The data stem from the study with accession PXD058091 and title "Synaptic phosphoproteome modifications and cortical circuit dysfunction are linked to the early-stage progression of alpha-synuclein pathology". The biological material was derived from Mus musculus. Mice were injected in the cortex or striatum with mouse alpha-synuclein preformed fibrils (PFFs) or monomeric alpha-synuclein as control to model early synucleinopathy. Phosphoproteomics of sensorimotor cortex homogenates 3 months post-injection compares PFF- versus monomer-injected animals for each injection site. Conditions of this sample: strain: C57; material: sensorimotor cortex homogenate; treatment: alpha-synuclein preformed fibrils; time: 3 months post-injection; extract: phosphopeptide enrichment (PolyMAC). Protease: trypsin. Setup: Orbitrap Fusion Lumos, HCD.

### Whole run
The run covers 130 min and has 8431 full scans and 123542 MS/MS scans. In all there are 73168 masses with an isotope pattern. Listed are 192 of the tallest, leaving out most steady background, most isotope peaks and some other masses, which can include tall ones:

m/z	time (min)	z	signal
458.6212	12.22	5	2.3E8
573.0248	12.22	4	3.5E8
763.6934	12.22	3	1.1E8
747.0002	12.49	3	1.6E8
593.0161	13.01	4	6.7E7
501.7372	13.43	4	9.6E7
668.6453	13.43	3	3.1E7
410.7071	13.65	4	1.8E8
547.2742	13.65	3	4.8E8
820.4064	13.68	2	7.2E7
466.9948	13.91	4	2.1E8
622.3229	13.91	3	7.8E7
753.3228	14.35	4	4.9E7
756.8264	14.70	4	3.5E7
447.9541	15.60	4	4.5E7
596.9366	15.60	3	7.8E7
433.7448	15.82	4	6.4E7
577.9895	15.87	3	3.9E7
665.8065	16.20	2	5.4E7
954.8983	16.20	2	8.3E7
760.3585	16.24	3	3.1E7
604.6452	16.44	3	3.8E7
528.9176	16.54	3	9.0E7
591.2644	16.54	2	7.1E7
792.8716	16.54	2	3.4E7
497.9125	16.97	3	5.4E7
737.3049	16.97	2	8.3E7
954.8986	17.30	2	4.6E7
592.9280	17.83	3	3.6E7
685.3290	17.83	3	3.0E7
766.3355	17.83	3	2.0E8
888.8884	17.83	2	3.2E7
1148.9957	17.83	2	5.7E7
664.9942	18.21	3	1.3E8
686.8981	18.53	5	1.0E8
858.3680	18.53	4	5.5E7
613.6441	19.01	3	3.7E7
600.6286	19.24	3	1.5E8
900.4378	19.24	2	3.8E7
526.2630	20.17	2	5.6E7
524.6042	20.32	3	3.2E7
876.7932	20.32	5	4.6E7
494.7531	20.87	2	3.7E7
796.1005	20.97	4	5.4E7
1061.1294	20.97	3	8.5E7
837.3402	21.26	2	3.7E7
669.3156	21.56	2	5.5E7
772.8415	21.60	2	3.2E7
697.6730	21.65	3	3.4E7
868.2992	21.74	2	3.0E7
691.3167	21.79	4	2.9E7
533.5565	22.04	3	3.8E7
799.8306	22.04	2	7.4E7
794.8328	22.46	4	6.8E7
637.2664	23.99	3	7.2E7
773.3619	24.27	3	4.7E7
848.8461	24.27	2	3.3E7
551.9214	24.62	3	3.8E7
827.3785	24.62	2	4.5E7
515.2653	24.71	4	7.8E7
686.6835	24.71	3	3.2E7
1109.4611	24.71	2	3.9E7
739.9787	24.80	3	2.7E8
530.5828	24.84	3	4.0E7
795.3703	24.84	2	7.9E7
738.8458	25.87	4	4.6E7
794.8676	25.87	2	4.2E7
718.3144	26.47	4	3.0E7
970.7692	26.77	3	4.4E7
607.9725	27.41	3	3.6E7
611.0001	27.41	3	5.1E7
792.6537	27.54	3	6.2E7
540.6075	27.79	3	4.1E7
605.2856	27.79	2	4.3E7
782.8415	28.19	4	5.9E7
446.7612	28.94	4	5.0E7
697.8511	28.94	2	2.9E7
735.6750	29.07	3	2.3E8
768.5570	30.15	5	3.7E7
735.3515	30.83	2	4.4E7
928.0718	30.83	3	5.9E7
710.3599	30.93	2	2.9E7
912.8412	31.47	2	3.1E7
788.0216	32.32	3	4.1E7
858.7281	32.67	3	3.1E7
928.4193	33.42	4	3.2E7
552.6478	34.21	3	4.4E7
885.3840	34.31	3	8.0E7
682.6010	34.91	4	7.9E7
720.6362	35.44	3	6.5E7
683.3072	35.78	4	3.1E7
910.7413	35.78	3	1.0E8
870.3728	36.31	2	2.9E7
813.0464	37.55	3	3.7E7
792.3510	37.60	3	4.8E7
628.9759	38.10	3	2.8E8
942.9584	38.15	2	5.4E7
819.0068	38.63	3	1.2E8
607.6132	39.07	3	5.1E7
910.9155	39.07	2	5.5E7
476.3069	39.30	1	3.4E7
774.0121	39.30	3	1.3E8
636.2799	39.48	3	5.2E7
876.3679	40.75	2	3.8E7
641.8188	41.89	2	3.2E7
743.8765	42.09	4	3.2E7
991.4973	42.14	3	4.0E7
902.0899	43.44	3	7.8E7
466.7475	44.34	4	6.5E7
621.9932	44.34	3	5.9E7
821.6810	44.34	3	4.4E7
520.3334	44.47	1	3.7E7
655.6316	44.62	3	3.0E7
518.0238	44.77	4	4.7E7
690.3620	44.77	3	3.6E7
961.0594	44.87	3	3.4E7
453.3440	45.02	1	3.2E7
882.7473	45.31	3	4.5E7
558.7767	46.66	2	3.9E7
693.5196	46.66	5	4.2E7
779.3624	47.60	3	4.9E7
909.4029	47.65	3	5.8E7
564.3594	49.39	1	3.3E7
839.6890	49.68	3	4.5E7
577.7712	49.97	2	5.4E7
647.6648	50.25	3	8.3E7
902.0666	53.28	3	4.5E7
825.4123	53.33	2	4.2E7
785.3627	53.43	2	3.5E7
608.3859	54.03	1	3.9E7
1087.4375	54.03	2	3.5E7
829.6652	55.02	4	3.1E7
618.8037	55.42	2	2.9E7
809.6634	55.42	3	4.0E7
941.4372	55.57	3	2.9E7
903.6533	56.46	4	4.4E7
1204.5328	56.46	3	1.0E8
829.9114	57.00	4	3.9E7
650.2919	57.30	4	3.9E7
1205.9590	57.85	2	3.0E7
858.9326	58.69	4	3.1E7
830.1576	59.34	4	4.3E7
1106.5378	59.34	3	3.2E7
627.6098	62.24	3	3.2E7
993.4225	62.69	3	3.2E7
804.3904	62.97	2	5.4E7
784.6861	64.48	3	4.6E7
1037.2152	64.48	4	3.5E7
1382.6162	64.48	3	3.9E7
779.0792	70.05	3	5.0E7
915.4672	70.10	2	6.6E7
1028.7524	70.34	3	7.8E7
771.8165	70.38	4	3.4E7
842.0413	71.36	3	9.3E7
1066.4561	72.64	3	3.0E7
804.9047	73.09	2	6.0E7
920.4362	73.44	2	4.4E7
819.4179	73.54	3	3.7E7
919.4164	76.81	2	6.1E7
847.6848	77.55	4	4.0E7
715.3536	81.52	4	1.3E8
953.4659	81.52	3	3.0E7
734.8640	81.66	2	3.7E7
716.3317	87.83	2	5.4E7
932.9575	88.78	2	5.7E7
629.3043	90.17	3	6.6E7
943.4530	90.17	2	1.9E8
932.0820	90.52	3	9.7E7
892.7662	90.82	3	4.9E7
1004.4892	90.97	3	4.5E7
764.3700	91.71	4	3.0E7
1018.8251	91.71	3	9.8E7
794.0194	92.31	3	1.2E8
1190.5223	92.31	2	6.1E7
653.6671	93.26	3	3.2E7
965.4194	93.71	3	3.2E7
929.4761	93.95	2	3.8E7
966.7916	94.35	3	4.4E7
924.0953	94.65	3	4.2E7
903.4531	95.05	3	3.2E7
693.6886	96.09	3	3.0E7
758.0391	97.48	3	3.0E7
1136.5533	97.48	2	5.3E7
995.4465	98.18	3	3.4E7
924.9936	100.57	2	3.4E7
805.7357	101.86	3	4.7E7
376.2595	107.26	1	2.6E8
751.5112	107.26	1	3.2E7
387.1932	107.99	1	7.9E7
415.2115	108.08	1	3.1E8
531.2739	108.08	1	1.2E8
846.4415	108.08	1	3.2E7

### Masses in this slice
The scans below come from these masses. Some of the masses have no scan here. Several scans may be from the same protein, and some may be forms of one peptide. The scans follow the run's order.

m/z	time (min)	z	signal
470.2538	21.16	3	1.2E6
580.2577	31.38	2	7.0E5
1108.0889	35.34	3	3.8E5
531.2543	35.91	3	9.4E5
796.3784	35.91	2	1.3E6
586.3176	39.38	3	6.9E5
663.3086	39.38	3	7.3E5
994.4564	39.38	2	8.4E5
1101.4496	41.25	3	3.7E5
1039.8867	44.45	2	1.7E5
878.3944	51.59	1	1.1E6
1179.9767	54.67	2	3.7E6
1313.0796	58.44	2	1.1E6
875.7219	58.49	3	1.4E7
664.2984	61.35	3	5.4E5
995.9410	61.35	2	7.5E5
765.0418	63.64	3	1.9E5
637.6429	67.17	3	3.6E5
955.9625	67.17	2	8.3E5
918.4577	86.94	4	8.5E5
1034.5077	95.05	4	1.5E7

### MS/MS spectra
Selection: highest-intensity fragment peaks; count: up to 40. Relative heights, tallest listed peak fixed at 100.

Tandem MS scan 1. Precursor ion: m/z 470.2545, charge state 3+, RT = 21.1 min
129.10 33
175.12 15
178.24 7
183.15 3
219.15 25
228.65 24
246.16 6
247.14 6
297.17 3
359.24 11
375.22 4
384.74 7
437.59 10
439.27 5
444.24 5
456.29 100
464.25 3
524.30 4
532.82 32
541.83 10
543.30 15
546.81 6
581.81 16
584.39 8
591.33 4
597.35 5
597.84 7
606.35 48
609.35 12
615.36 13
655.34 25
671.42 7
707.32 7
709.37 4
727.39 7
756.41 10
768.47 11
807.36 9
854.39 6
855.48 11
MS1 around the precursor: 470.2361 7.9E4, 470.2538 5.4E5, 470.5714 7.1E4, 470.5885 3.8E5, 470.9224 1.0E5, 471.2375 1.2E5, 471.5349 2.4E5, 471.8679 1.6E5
Fragment matches: 175.12 y1, 219.15 a2, 228.65 y4(2+), 246.16 y2, 247.14 b2, 359.24 y3, 375.22 int FAR, 384.74 y7(2+), 437.59 precursor-H3PO4(3+), 439.27 y4-NH3, 456.29 y4, 464.25 precursor-H2O(3+), 532.82 y10-H3PO4(2+), 543.30 b5-H3PO4, 581.81 y10(2+), 584.39 y5, 606.35 y11-H3PO4(2+), 655.34 y11(2+), 671.42 y6, 727.39 b7-H3PO4, 768.47 y7, 807.36 b7-H2O, 855.48 b8-H3PO4
Likeliest peptide: VFARS[Phospho]PSKPLAR
Certainty: confident
From: Tyrosine-protein phosphatase non-receptor type 4 (Ptpn4, Q9WU22)

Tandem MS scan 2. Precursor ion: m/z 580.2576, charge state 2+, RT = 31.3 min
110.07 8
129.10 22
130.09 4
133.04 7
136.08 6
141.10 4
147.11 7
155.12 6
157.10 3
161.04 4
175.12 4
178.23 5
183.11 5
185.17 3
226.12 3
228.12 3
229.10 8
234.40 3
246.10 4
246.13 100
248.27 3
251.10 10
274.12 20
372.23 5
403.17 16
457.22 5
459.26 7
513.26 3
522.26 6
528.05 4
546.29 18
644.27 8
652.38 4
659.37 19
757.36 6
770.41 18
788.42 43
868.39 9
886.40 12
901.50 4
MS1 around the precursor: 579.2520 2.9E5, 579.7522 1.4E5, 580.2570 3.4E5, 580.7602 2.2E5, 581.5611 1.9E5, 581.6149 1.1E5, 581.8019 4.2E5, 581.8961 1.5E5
Fragment matches: 129.10 y1-H2O, 130.09 y1-NH3, 133.04 a1, 147.11 y1, 246.13 a2, 274.12 b2, 372.23 y4-H3PO4, 403.17 b3, 459.26 y5-H3PO4, 546.29 y6-H3PO4, 644.27 y6, 659.37 y7-H3PO4, 757.36 y7, 788.42 y8-H3PO4, 868.39 y8-H2O, 886.40 y8, 901.50 y9-H3PO4
Likeliest peptide: C[Carbamidomethyl]IELSSGS[Phospho]VK
Certainty: leaning
Alternative assignments: C[Carbamidomethyl]IELSS[Phospho]GSVK [doubtful]
From: Sodium/potassium-transporting ATPase subunit alpha-3 (Atp1a3, Q6PIC6)

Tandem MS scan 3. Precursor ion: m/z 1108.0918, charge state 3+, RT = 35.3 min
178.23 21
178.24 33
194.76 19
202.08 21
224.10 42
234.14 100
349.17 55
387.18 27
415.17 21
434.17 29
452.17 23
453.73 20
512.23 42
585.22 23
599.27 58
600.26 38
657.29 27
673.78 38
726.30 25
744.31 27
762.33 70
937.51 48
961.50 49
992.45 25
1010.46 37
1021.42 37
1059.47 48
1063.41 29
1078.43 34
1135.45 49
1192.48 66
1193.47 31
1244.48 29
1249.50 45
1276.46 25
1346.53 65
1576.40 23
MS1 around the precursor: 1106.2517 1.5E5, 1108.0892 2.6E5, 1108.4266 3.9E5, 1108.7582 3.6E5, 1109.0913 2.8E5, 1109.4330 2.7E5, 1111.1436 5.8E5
Fragment matches: 202.08 int SN, 234.14 y2, 349.17 y3, 387.18 a4, 415.17 b4, 512.23 y4, 599.27 y5, 600.26 b6, 673.78 y14(2+), 726.30 b8-H2O, 744.31 b8, 762.33 y6, 1021.42 y9, 1063.41 b11-H2O, 1078.43 y10, 1135.45 y11, 1192.48 y12, 1244.48 b12, 1249.50 y13, 1346.53 y14
Likeliest peptide: GYGHGQGSYSSYSNSYNS[Phospho]PGGGGGSDYSYDSK
Certainty: tentative
Alternative assignments: GYGHGQGSYSSYSNS[Phospho]YNSPGGGGGSDYSYDSK [doubtful]; GYGHGQGSYSSYS[Phospho]NSYNSPGGGGGSDYSYDSK [doubtful]; GYGHGQGSYSS[Phospho]YSNSYNSPGGGGGSDYSYDSK [doubtful]
From: Interleukin enhancer-binding factor 3 (Ilf3, Q9Z1X4), if the peptide is right

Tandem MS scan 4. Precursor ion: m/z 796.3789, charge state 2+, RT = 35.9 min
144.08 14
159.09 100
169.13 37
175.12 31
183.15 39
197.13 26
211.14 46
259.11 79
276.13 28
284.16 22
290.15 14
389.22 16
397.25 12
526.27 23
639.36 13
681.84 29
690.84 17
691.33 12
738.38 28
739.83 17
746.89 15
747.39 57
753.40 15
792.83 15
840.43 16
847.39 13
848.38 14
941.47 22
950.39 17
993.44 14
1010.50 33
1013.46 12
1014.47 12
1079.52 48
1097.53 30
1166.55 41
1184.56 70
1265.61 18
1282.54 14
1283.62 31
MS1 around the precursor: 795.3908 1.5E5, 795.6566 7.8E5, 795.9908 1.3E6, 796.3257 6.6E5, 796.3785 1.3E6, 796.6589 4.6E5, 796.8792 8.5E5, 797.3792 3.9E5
Fragment matches: 169.13 int PV-CO, 175.12 y1, 183.15 a2, 197.13 int PV, 211.14 b2, 284.16 int PVS, 290.15 y2, 389.22 y3, 397.25 b4, 526.27 y4, 639.36 y5, 690.84 y13-H3PO4(2+), 739.83 y13(2+), 747.39 precursor-H3PO4(2+), 753.40 y6, 840.43 y7, 941.47 y8, 1010.50 y9-H3PO4, 1097.53 y10-H3PO4, 1184.56 y11-H3PO4, 1282.54 y11, 1283.62 y12-H3PO4
Likeliest peptide: LPVSSS[Phospho]TSNLHVDR
Certainty: fairly confident
Alternative assignments: LPVSS[Phospho]STSNLHVDR [doubtful]
From: Tetratricopeptide repeat protein 7B (Ttc7b, E9Q6P5)

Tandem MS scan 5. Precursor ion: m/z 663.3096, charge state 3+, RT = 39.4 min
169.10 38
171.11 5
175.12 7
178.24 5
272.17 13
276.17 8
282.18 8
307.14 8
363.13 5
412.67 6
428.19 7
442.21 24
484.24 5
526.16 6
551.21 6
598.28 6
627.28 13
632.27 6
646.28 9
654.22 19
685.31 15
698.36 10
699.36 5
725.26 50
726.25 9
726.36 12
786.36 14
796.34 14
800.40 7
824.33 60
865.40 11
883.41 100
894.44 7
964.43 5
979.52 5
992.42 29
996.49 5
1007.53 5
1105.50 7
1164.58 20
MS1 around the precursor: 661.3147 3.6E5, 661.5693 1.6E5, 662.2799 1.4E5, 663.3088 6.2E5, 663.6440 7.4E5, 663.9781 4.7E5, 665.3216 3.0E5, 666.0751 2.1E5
Fragment matches: 169.10 int PA, 171.11 int AV, 282.18 int PAI, 363.13 b6(2+), 412.67 b7(2+), 428.19 b4-H3PO4, 442.21 y8(2+), 484.24 y4, 526.16 b4, 598.28 y5, 627.28 b6-H3PO4, 654.22 b5, 685.31 y6, 725.26 b6, 726.36 b7-H3PO4, 786.36 y7, 824.33 b7, 865.40 y8-H2O, 883.41 y8, 894.44 b9-H3PO4, 964.43 a9, 992.42 b9, 996.49 y9, 1007.53 b10-H3PO4, 1105.50 b10, 1164.58 y11
Likeliest peptide: RS[Phospho]SDQAVPAIPTSNSYSK
Certainty: tentative
Alternative assignments: RSS[Phospho]DQAVPAIPTSNSYSK [tentative]
From: Serine/threonine-protein kinase MARK2 (Mark2, Q05512)

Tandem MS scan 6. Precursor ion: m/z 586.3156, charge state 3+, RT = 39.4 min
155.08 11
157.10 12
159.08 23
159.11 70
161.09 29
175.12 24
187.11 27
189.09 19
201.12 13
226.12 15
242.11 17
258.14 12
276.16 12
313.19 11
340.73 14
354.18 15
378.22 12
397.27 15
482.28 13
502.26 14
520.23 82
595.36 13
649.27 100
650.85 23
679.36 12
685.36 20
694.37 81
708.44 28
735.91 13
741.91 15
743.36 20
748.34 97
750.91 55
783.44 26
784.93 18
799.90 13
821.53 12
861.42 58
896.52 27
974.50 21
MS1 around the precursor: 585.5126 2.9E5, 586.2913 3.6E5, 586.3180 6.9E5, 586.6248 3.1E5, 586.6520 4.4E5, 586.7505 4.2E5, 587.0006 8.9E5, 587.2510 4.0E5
Fragment matches: 161.09 a2, 175.12 y1, 189.09 b2, 226.12 int PQ, 258.14 a3, 354.18 int PQQ, 482.28 int PQQK, 520.23 y4, 595.36 int PQQKL, 649.27 y5, 708.44 int PQQKLI, 748.34 y6, 783.44 b7, 784.93 y13(2+), 861.42 y7, 896.52 b8, 974.50 y8
Likeliest peptide: TSPQQKLIIVEGC[Carbamidomethyl]QR
Certainty: confident
From: Sodium/potassium-transporting ATPase subunit alpha-3 (Atp1a3, Q6PIC6) (or a close relative)

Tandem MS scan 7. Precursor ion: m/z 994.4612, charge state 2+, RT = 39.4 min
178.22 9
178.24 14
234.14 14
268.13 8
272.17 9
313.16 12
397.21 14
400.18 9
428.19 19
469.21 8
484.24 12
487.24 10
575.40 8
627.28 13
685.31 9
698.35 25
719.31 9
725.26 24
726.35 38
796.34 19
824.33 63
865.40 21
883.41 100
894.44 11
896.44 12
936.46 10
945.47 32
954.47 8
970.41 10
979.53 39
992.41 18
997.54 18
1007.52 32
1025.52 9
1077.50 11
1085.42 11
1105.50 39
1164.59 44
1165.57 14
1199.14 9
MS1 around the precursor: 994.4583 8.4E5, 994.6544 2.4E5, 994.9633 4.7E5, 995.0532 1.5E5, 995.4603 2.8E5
Fragment matches: 234.14 y2, 313.16 b3-H3PO4, 397.21 y3, 400.18 int PTSN, 428.19 b4-H3PO4, 484.24 y4, 627.28 b6-H3PO4, 685.31 y6, 725.26 b6, 726.35 b7-H3PO4, 796.34 a7, 824.33 b7, 865.40 y8-H2O, 883.41 y8, 894.44 b9-H3PO4, 945.47 precursor-H3PO4(2+), 992.41 b9, 1007.52 b10-H3PO4, 1077.50 a10, 1105.50 b10, 1164.59 y11
Likeliest peptide: RSS[Phospho]DQAVPAIPTSNSYSK
Certainty: leaning
Alternative assignments: RS[Phospho]SDQAVPAIPTSNSYSK [doubtful]
From: Serine/threonine-protein kinase MARK2 (Mark2, Q05512)

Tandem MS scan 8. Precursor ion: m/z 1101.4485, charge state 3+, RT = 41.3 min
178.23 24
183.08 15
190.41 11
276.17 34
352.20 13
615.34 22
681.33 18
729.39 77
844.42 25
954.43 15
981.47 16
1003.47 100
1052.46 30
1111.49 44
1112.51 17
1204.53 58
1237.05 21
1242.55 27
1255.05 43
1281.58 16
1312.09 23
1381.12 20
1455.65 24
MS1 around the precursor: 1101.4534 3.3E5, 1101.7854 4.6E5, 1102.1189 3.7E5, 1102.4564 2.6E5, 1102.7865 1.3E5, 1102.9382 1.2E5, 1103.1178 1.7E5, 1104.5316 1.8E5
Fragment matches: 276.17 y2, 615.34 y5, 729.39 y6, 844.42 y7, 981.47 y8, 1003.47 y17-H3PO4(2+), 1052.46 y17(2+), 1111.49 y19-H3PO4(2+), 1204.53 y21-H3PO4(2+), 1242.55 y10, 1255.05 y22-H3PO4(2+)
Likeliest peptide: VDNS[Phospho]SLTGESEPQTRS[Phospho]PDC[Carbamidomethyl]THDNPLETR
Certainty: tentative
Alternative assignments: VDNSS[Phospho]LTGESEPQTRS[Phospho]PDC[Carbamidomethyl]THDNPLETR [doubtful]; VDNS[Phospho]SLTGESEPQT[Phospho]RSPDC[Carbamidomethyl]THDNPLETR [doubtful]
From: Sodium/potassium-transporting ATPase subunit alpha-3 (Atp1a3, Q6PIC6)

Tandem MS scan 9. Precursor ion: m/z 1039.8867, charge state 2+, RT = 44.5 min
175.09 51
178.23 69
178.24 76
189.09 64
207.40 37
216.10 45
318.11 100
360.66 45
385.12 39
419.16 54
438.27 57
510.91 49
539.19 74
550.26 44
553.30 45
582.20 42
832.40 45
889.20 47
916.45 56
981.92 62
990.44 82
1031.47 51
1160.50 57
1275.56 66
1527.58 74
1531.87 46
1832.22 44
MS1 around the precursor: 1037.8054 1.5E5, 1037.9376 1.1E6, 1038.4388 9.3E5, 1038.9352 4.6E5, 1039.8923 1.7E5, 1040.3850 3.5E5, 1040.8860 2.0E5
Fragment matches: 175.09 a2, 318.11 b3, 419.16 b4, 438.27 y3, 553.30 y4, 916.45 y7, 1031.47 y8, 1160.50 y9, 1275.56 y10
Likeliest peptide: MADTS[Phospho]SMDEDFESDYKK
Certainty: tentative
Alternative assignments: MADTSS[Phospho]MDEDFESDYKK [doubtful]; MADT[Phospho]SSMDEDFESDYKK [doubtful]
From: Ubiquitin carboxyl-terminal hydrolase 32 (Usp32, F8VPZ3)

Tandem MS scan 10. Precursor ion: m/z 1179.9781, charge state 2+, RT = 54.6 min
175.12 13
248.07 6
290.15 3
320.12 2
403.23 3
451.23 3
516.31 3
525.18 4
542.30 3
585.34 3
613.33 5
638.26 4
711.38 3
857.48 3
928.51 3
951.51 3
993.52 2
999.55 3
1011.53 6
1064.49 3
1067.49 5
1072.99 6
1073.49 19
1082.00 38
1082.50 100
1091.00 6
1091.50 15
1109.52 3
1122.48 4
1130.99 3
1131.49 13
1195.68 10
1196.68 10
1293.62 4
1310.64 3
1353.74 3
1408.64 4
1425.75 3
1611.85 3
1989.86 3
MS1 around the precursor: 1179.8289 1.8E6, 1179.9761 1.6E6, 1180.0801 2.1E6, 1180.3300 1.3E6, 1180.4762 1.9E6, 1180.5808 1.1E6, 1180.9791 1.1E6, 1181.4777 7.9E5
Fragment matches: 175.12 y1, 248.07 b2, 290.15 y2, 403.23 y3, 516.31 y4, 525.18 b4, 585.34 y5-H3PO4, 638.26 b5, 1130.99 precursor-H3PO4(2+)
Likeliest peptide: SC[Carbamidomethyl]YNLTNPSDSGRGS[Phospho]S[Phospho]LLDR
Certainty: doubtful
Alternative assignments: SC[Carbamidomethyl]YNLTNPSDS[Phospho]GRGSS[Phospho]LLDR [doubtful]; SC[Carbamidomethyl]YNLTNPS[Phospho]DSGRGSS[Phospho]LLDR [doubtful]; SC[Carbamidomethyl]YNLTNPSDS[Phospho]GRGS[Phospho]SLLDR [doubtful]
From: Tetratricopeptide repeat protein 7B (Ttc7b, E9Q6P5), if the peptide is right

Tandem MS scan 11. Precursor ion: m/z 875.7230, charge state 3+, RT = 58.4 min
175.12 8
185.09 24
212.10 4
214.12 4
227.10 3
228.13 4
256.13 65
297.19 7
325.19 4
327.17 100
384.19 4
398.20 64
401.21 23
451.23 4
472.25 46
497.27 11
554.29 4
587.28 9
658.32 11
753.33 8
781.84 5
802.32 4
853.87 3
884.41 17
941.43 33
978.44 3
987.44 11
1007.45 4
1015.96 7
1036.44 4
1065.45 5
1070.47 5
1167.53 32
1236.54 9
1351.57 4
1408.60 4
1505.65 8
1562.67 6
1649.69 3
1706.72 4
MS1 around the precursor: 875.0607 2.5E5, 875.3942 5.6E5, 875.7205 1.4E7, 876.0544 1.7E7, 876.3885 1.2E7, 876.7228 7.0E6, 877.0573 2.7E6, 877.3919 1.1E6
Fragment matches: 175.12 y1, 185.09 b2, 212.10 int GPG, 214.12 int AAA, 227.10 int PE, 228.13 a3, 256.13 b3, 325.19 int AVGP, 327.17 b4, 384.19 y3-NH3, 398.20 b5, 401.21 y3, 472.25 y4, 497.27 b6, 554.29 b7, 587.28 y5, 658.32 y6, 753.33 y15-H3PO4(2+), 781.84 y16-H3PO4(2+), 802.32 y15(2+), 853.87 y18-H3PO4(2+), 884.41 y8, 941.43 y9, 987.44 y21-H3PO4(2+), 1015.96 y22-H3PO4(2+), 1036.44 y21(2+), 1070.47 y10, 1167.53 y11, 1236.54 y12-H3PO4, 1351.57 y13-H3PO4, 1408.60 y14-H3PO4, 1505.65 y15-H3PO4, 1562.67 y16-H3PO4, 1649.69 y17-H3PO4, 1706.72 y18-H3PO4
Likeliest peptide: [Acetyl]-AAAAAVGPGLGSGPGDS[Phospho]PEGPEADAPER
Certainty: confident
From: Vacuolar protein sorting-associated protein 51 homolog (Vps51, Q3UVL4)

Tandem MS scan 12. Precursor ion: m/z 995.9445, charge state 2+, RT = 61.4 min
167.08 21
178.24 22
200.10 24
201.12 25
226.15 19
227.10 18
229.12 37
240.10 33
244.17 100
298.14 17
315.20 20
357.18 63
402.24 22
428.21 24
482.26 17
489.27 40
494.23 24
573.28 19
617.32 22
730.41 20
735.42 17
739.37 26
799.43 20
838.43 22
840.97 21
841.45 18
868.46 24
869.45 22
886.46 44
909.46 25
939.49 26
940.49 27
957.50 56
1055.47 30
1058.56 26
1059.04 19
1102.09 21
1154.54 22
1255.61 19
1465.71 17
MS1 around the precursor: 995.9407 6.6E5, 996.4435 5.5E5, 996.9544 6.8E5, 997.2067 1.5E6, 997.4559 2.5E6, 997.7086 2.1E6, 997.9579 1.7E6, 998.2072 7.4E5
Fragment matches: 200.10 int QA, 201.12 a2, 226.15 y2-H2O, 229.12 b2, 244.17 y2, 315.20 y3, 357.18 b3, 402.24 y4, 428.21 b4, 489.27 y5, 617.32 y6, 730.41 y7, 739.37 b7-H3PO4, 799.43 y8-H3PO4, 838.43 b8-H3PO4, 886.46 y9-H3PO4, 909.46 b9-H3PO4, 957.50 y10-H3PO4, 1055.47 y10, 1154.54 y11, 1465.71 y14-H3PO4
Likeliest peptide: VEQALS[Phospho]EVASS[Phospho]LQSSAPK
Certainty: fairly confident
From: Tetratricopeptide repeat protein 7B (Ttc7b, E9Q6P5)

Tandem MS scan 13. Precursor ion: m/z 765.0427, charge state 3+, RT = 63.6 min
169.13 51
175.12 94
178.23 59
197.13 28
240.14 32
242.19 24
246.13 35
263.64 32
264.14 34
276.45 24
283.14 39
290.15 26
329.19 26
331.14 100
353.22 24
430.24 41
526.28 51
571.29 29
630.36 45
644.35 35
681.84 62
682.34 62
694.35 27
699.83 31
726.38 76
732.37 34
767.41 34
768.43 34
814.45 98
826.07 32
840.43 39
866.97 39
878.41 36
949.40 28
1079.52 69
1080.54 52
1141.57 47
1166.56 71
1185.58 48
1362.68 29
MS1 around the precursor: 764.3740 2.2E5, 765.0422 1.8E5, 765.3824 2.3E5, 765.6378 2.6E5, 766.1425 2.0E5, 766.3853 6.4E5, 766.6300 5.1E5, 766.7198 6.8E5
Fragment matches: 175.12 y1, 263.64 y4(2+), 290.15 y2, 331.14 b3, 526.28 y4, 814.45 b7, 840.43 y7
Likeliest peptide: GLC[Carbamidomethyl]LEKLPVS[Phospho]SSTSNLHVDR via the M+1 peak
Certainty: doubtful
Alternative assignments: GLC[Carbamidomethyl]LEKLPVSS[Phospho]STSNLHVDR via the M+1 peak [doubtful]; GLC[Carbamidomethyl]LEKLPVSSS[Phospho]TSNLHVDR via the M+1 peak [doubtful]; GLC[Carbamidomethyl]LEKLPVSSST[Phospho]SNLHVDR via the M+1 peak [doubtful]
From: Tetratricopeptide repeat protein 7B (Ttc7b, E9Q6P5)

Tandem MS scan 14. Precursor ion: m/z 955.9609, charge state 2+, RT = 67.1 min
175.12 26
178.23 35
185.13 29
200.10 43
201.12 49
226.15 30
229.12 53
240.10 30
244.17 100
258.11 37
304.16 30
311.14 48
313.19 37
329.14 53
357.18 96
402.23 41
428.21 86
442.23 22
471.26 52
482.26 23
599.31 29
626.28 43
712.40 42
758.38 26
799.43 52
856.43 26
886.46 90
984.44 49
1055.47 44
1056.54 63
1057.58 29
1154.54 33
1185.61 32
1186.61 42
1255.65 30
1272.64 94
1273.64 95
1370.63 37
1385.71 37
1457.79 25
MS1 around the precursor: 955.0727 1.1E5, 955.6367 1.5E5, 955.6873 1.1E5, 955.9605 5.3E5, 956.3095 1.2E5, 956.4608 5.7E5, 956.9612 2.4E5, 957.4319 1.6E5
Compared with scan 12, this peptide measures about 79.97 Da lighter. Shared peaks include scan 12's b2, b3, b4, y2, y4, y10 and y11.
Fragment matches: 185.13 int AL, 200.10 int QA, 201.12 a2, 226.15 y2-H2O, 229.12 b2, 240.10 int EQ-H2O, 244.17 y2, 258.11 int EQ, 311.14 int EQA-H2O, 313.19 int QAL, 329.14 int EQA, 357.18 b3, 402.23 y4, 428.21 b4, 442.23 int EQAL, 471.26 y5-H3PO4, 599.31 y6-H3PO4, 712.40 y7-H3PO4, 799.43 y8-H3PO4, 856.43 b8, 886.46 y9-H3PO4, 984.44 y9, 1055.47 y10, 1154.54 y11, 1185.61 y12-H3PO4, 1186.61 y12-H3PO4 isotope, 1272.64 y13-H3PO4, 1273.64 y13-H3PO4 isotope, 1370.63 y13, 1385.71 y14-H3PO4
Likeliest peptide: VEQALSEVASSLQS[Phospho]SAPK
Certainty: fairly confident
Alternative assignments: VEQALSEVASSLQSS[Phospho]APK [doubtful]
From: Tetratricopeptide repeat protein 7B (Ttc7b, E9Q6P5)

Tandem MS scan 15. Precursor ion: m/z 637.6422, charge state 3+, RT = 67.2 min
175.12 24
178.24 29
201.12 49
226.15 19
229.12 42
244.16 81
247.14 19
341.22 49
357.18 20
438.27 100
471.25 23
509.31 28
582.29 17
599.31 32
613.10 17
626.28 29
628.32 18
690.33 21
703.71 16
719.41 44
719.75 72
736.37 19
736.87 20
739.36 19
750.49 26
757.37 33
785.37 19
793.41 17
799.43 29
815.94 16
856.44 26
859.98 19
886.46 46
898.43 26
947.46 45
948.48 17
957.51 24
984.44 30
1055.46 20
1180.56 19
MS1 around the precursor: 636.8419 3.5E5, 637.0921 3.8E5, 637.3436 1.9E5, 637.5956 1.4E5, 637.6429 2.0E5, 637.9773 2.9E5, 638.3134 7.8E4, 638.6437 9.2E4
Same neutral mass as scan 14, at another charge and at about the same time. Shared peaks include scan 14's b2, b3, b8, y2, y9 and y10.
Fragment matches: 201.12 a2, 226.15 y2-H2O, 229.12 b2, 244.16 y2, 357.18 b3, 471.25 y5-H3PO4, 599.31 y6-H3PO4, 628.32 b6, 739.36 b7-H2O, 757.37 b7, 799.43 y8-H3PO4, 856.44 b8, 886.46 y9-H3PO4, 957.51 y10-H3PO4, 984.44 y9, 1055.46 y10
Likeliest peptide: VEQALSEVASSLQS[Phospho]SAPK
Certainty: leaning
Alternative assignments: VEQALSEVASSLQSS[Phospho]APK [doubtful]
From: Tetratricopeptide repeat protein 7B (Ttc7b, E9Q6P5)

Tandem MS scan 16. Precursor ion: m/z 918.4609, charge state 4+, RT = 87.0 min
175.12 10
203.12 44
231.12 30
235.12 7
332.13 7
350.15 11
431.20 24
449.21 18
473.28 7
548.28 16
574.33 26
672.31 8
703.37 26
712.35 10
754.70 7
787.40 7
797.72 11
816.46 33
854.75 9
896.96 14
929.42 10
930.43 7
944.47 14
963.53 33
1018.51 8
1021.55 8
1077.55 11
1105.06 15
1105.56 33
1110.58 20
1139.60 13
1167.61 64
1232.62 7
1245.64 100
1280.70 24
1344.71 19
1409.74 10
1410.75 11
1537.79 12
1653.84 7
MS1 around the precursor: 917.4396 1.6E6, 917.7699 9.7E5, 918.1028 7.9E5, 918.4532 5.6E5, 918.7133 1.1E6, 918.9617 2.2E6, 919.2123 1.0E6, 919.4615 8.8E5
Fragment matches: 175.12 y1, 203.12 a2, 231.12 b2, 235.12 int PH, 350.15 int PHD, 473.28 y4, 574.33 y5, 703.37 y6, 754.70 b20(3+), 797.72 b21(3+), 816.46 y7, 963.53 y8, 1105.06 y20(2+), 1105.56 y20(2+) isotope, 1110.58 y9, 1139.60 b10-H3PO4, 1167.61 y10, 1280.70 y11, 1409.74 y12, 1410.75 y12 isotope, 1537.79 y13
Likeliest peptide: VMLTNIQNRS[Phospho]PKPGPAPHDQELGFFLETGLQR
Certainty: leaning
Alternative assignments: VMLT[Phospho]NIQNRSPKPGPAPHDQELGFFLETGLQR [doubtful]
From: Tetratricopeptide repeat protein 7B (Ttc7b, E9Q6P5)

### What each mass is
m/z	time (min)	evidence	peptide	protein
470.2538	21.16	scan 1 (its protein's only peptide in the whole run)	VFARS[Phospho]PSKPLAR	Ptpn4 (rests on one peptide)
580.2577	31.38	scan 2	C[Carbamidomethyl]IELSSGS[Phospho]VK (site uncertain)	Atp1a3
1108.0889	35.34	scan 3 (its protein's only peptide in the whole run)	GYGHGQGSYSSYSNSYNS[Phospho]PGGGGGSDYSYDSK (only a guess)	Ilf3, if the peptide is right (rests on one peptide)
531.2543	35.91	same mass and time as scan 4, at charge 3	LPVSSS[Phospho]TSNLHVDR (site uncertain)	Ttc7b
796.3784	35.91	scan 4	LPVSSS[Phospho]TSNLHVDR (site uncertain)	Ttc7b
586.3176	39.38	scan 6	TSPQQKLIIVEGC[Carbamidomethyl]QR	Atp1a3 (or a close relative)
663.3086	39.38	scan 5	RS[Phospho]SDQAVPAIPTSNSYSK (site uncertain)	Mark2
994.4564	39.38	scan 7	RSS[Phospho]DQAVPAIPTSNSYSK (site uncertain)	Mark2
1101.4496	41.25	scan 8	VDNS[Phospho]SLTGESEPQTRS[Phospho]PDC[Carbamidomethyl]THDNPLETR (site uncertain)	Atp1a3
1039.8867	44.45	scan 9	MADTS[Phospho]SMDEDFESDYKK (site uncertain)	Usp32
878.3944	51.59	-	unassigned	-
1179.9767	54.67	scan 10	SC[Carbamidomethyl]YNLTNPSDSGRGS[Phospho]S[Phospho]LLDR (only a guess)	Ttc7b, if the peptide is right
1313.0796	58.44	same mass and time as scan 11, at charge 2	[Acetyl]-AAAAAVGPGLGSGPGDS[Phospho]PEGPEADAPER	Vps51
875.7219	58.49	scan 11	[Acetyl]-AAAAAVGPGLGSGPGDS[Phospho]PEGPEADAPER	Vps51
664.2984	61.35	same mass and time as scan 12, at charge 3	VEQALS[Phospho]EVASS[Phospho]LQSSAPK	Ttc7b
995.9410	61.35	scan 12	VEQALS[Phospho]EVASS[Phospho]LQSSAPK	Ttc7b
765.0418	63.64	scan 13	GLC[Carbamidomethyl]LEKLPVS[Phospho]SSTSNLHVDR via the M+1 peak (site uncertain)	Ttc7b
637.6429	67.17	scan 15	VEQALSEVASSLQS[Phospho]SAPK (site uncertain)	Ttc7b
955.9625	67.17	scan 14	VEQALSEVASSLQS[Phospho]SAPK (site uncertain)	Ttc7b
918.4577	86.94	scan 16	VMLTNIQNRS[Phospho]PKPGPAPHDQELGFFLETGLQR (site uncertain)	Ttc7b
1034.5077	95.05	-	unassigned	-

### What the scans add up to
- Scans 2, 6 and 8: 3 peptides of Sodium/potassium-transporting ATPase subunit alpha-3 (Atp1a3, Q6PIC6). These scans cover residues 203-230, 449-458 and 683-697 of its 1013 residues. 1 of the peptides could also come from a close relative.
- Scans 4, 12, 13, 14, 15 and 16: 4 peptides of Tetratricopeptide repeat protein 7B (Ttc7b, E9Q6P5). These scans cover residues 149-168, 193-224 and 668-685 of its 843 residues. Scan 10 may belong here too.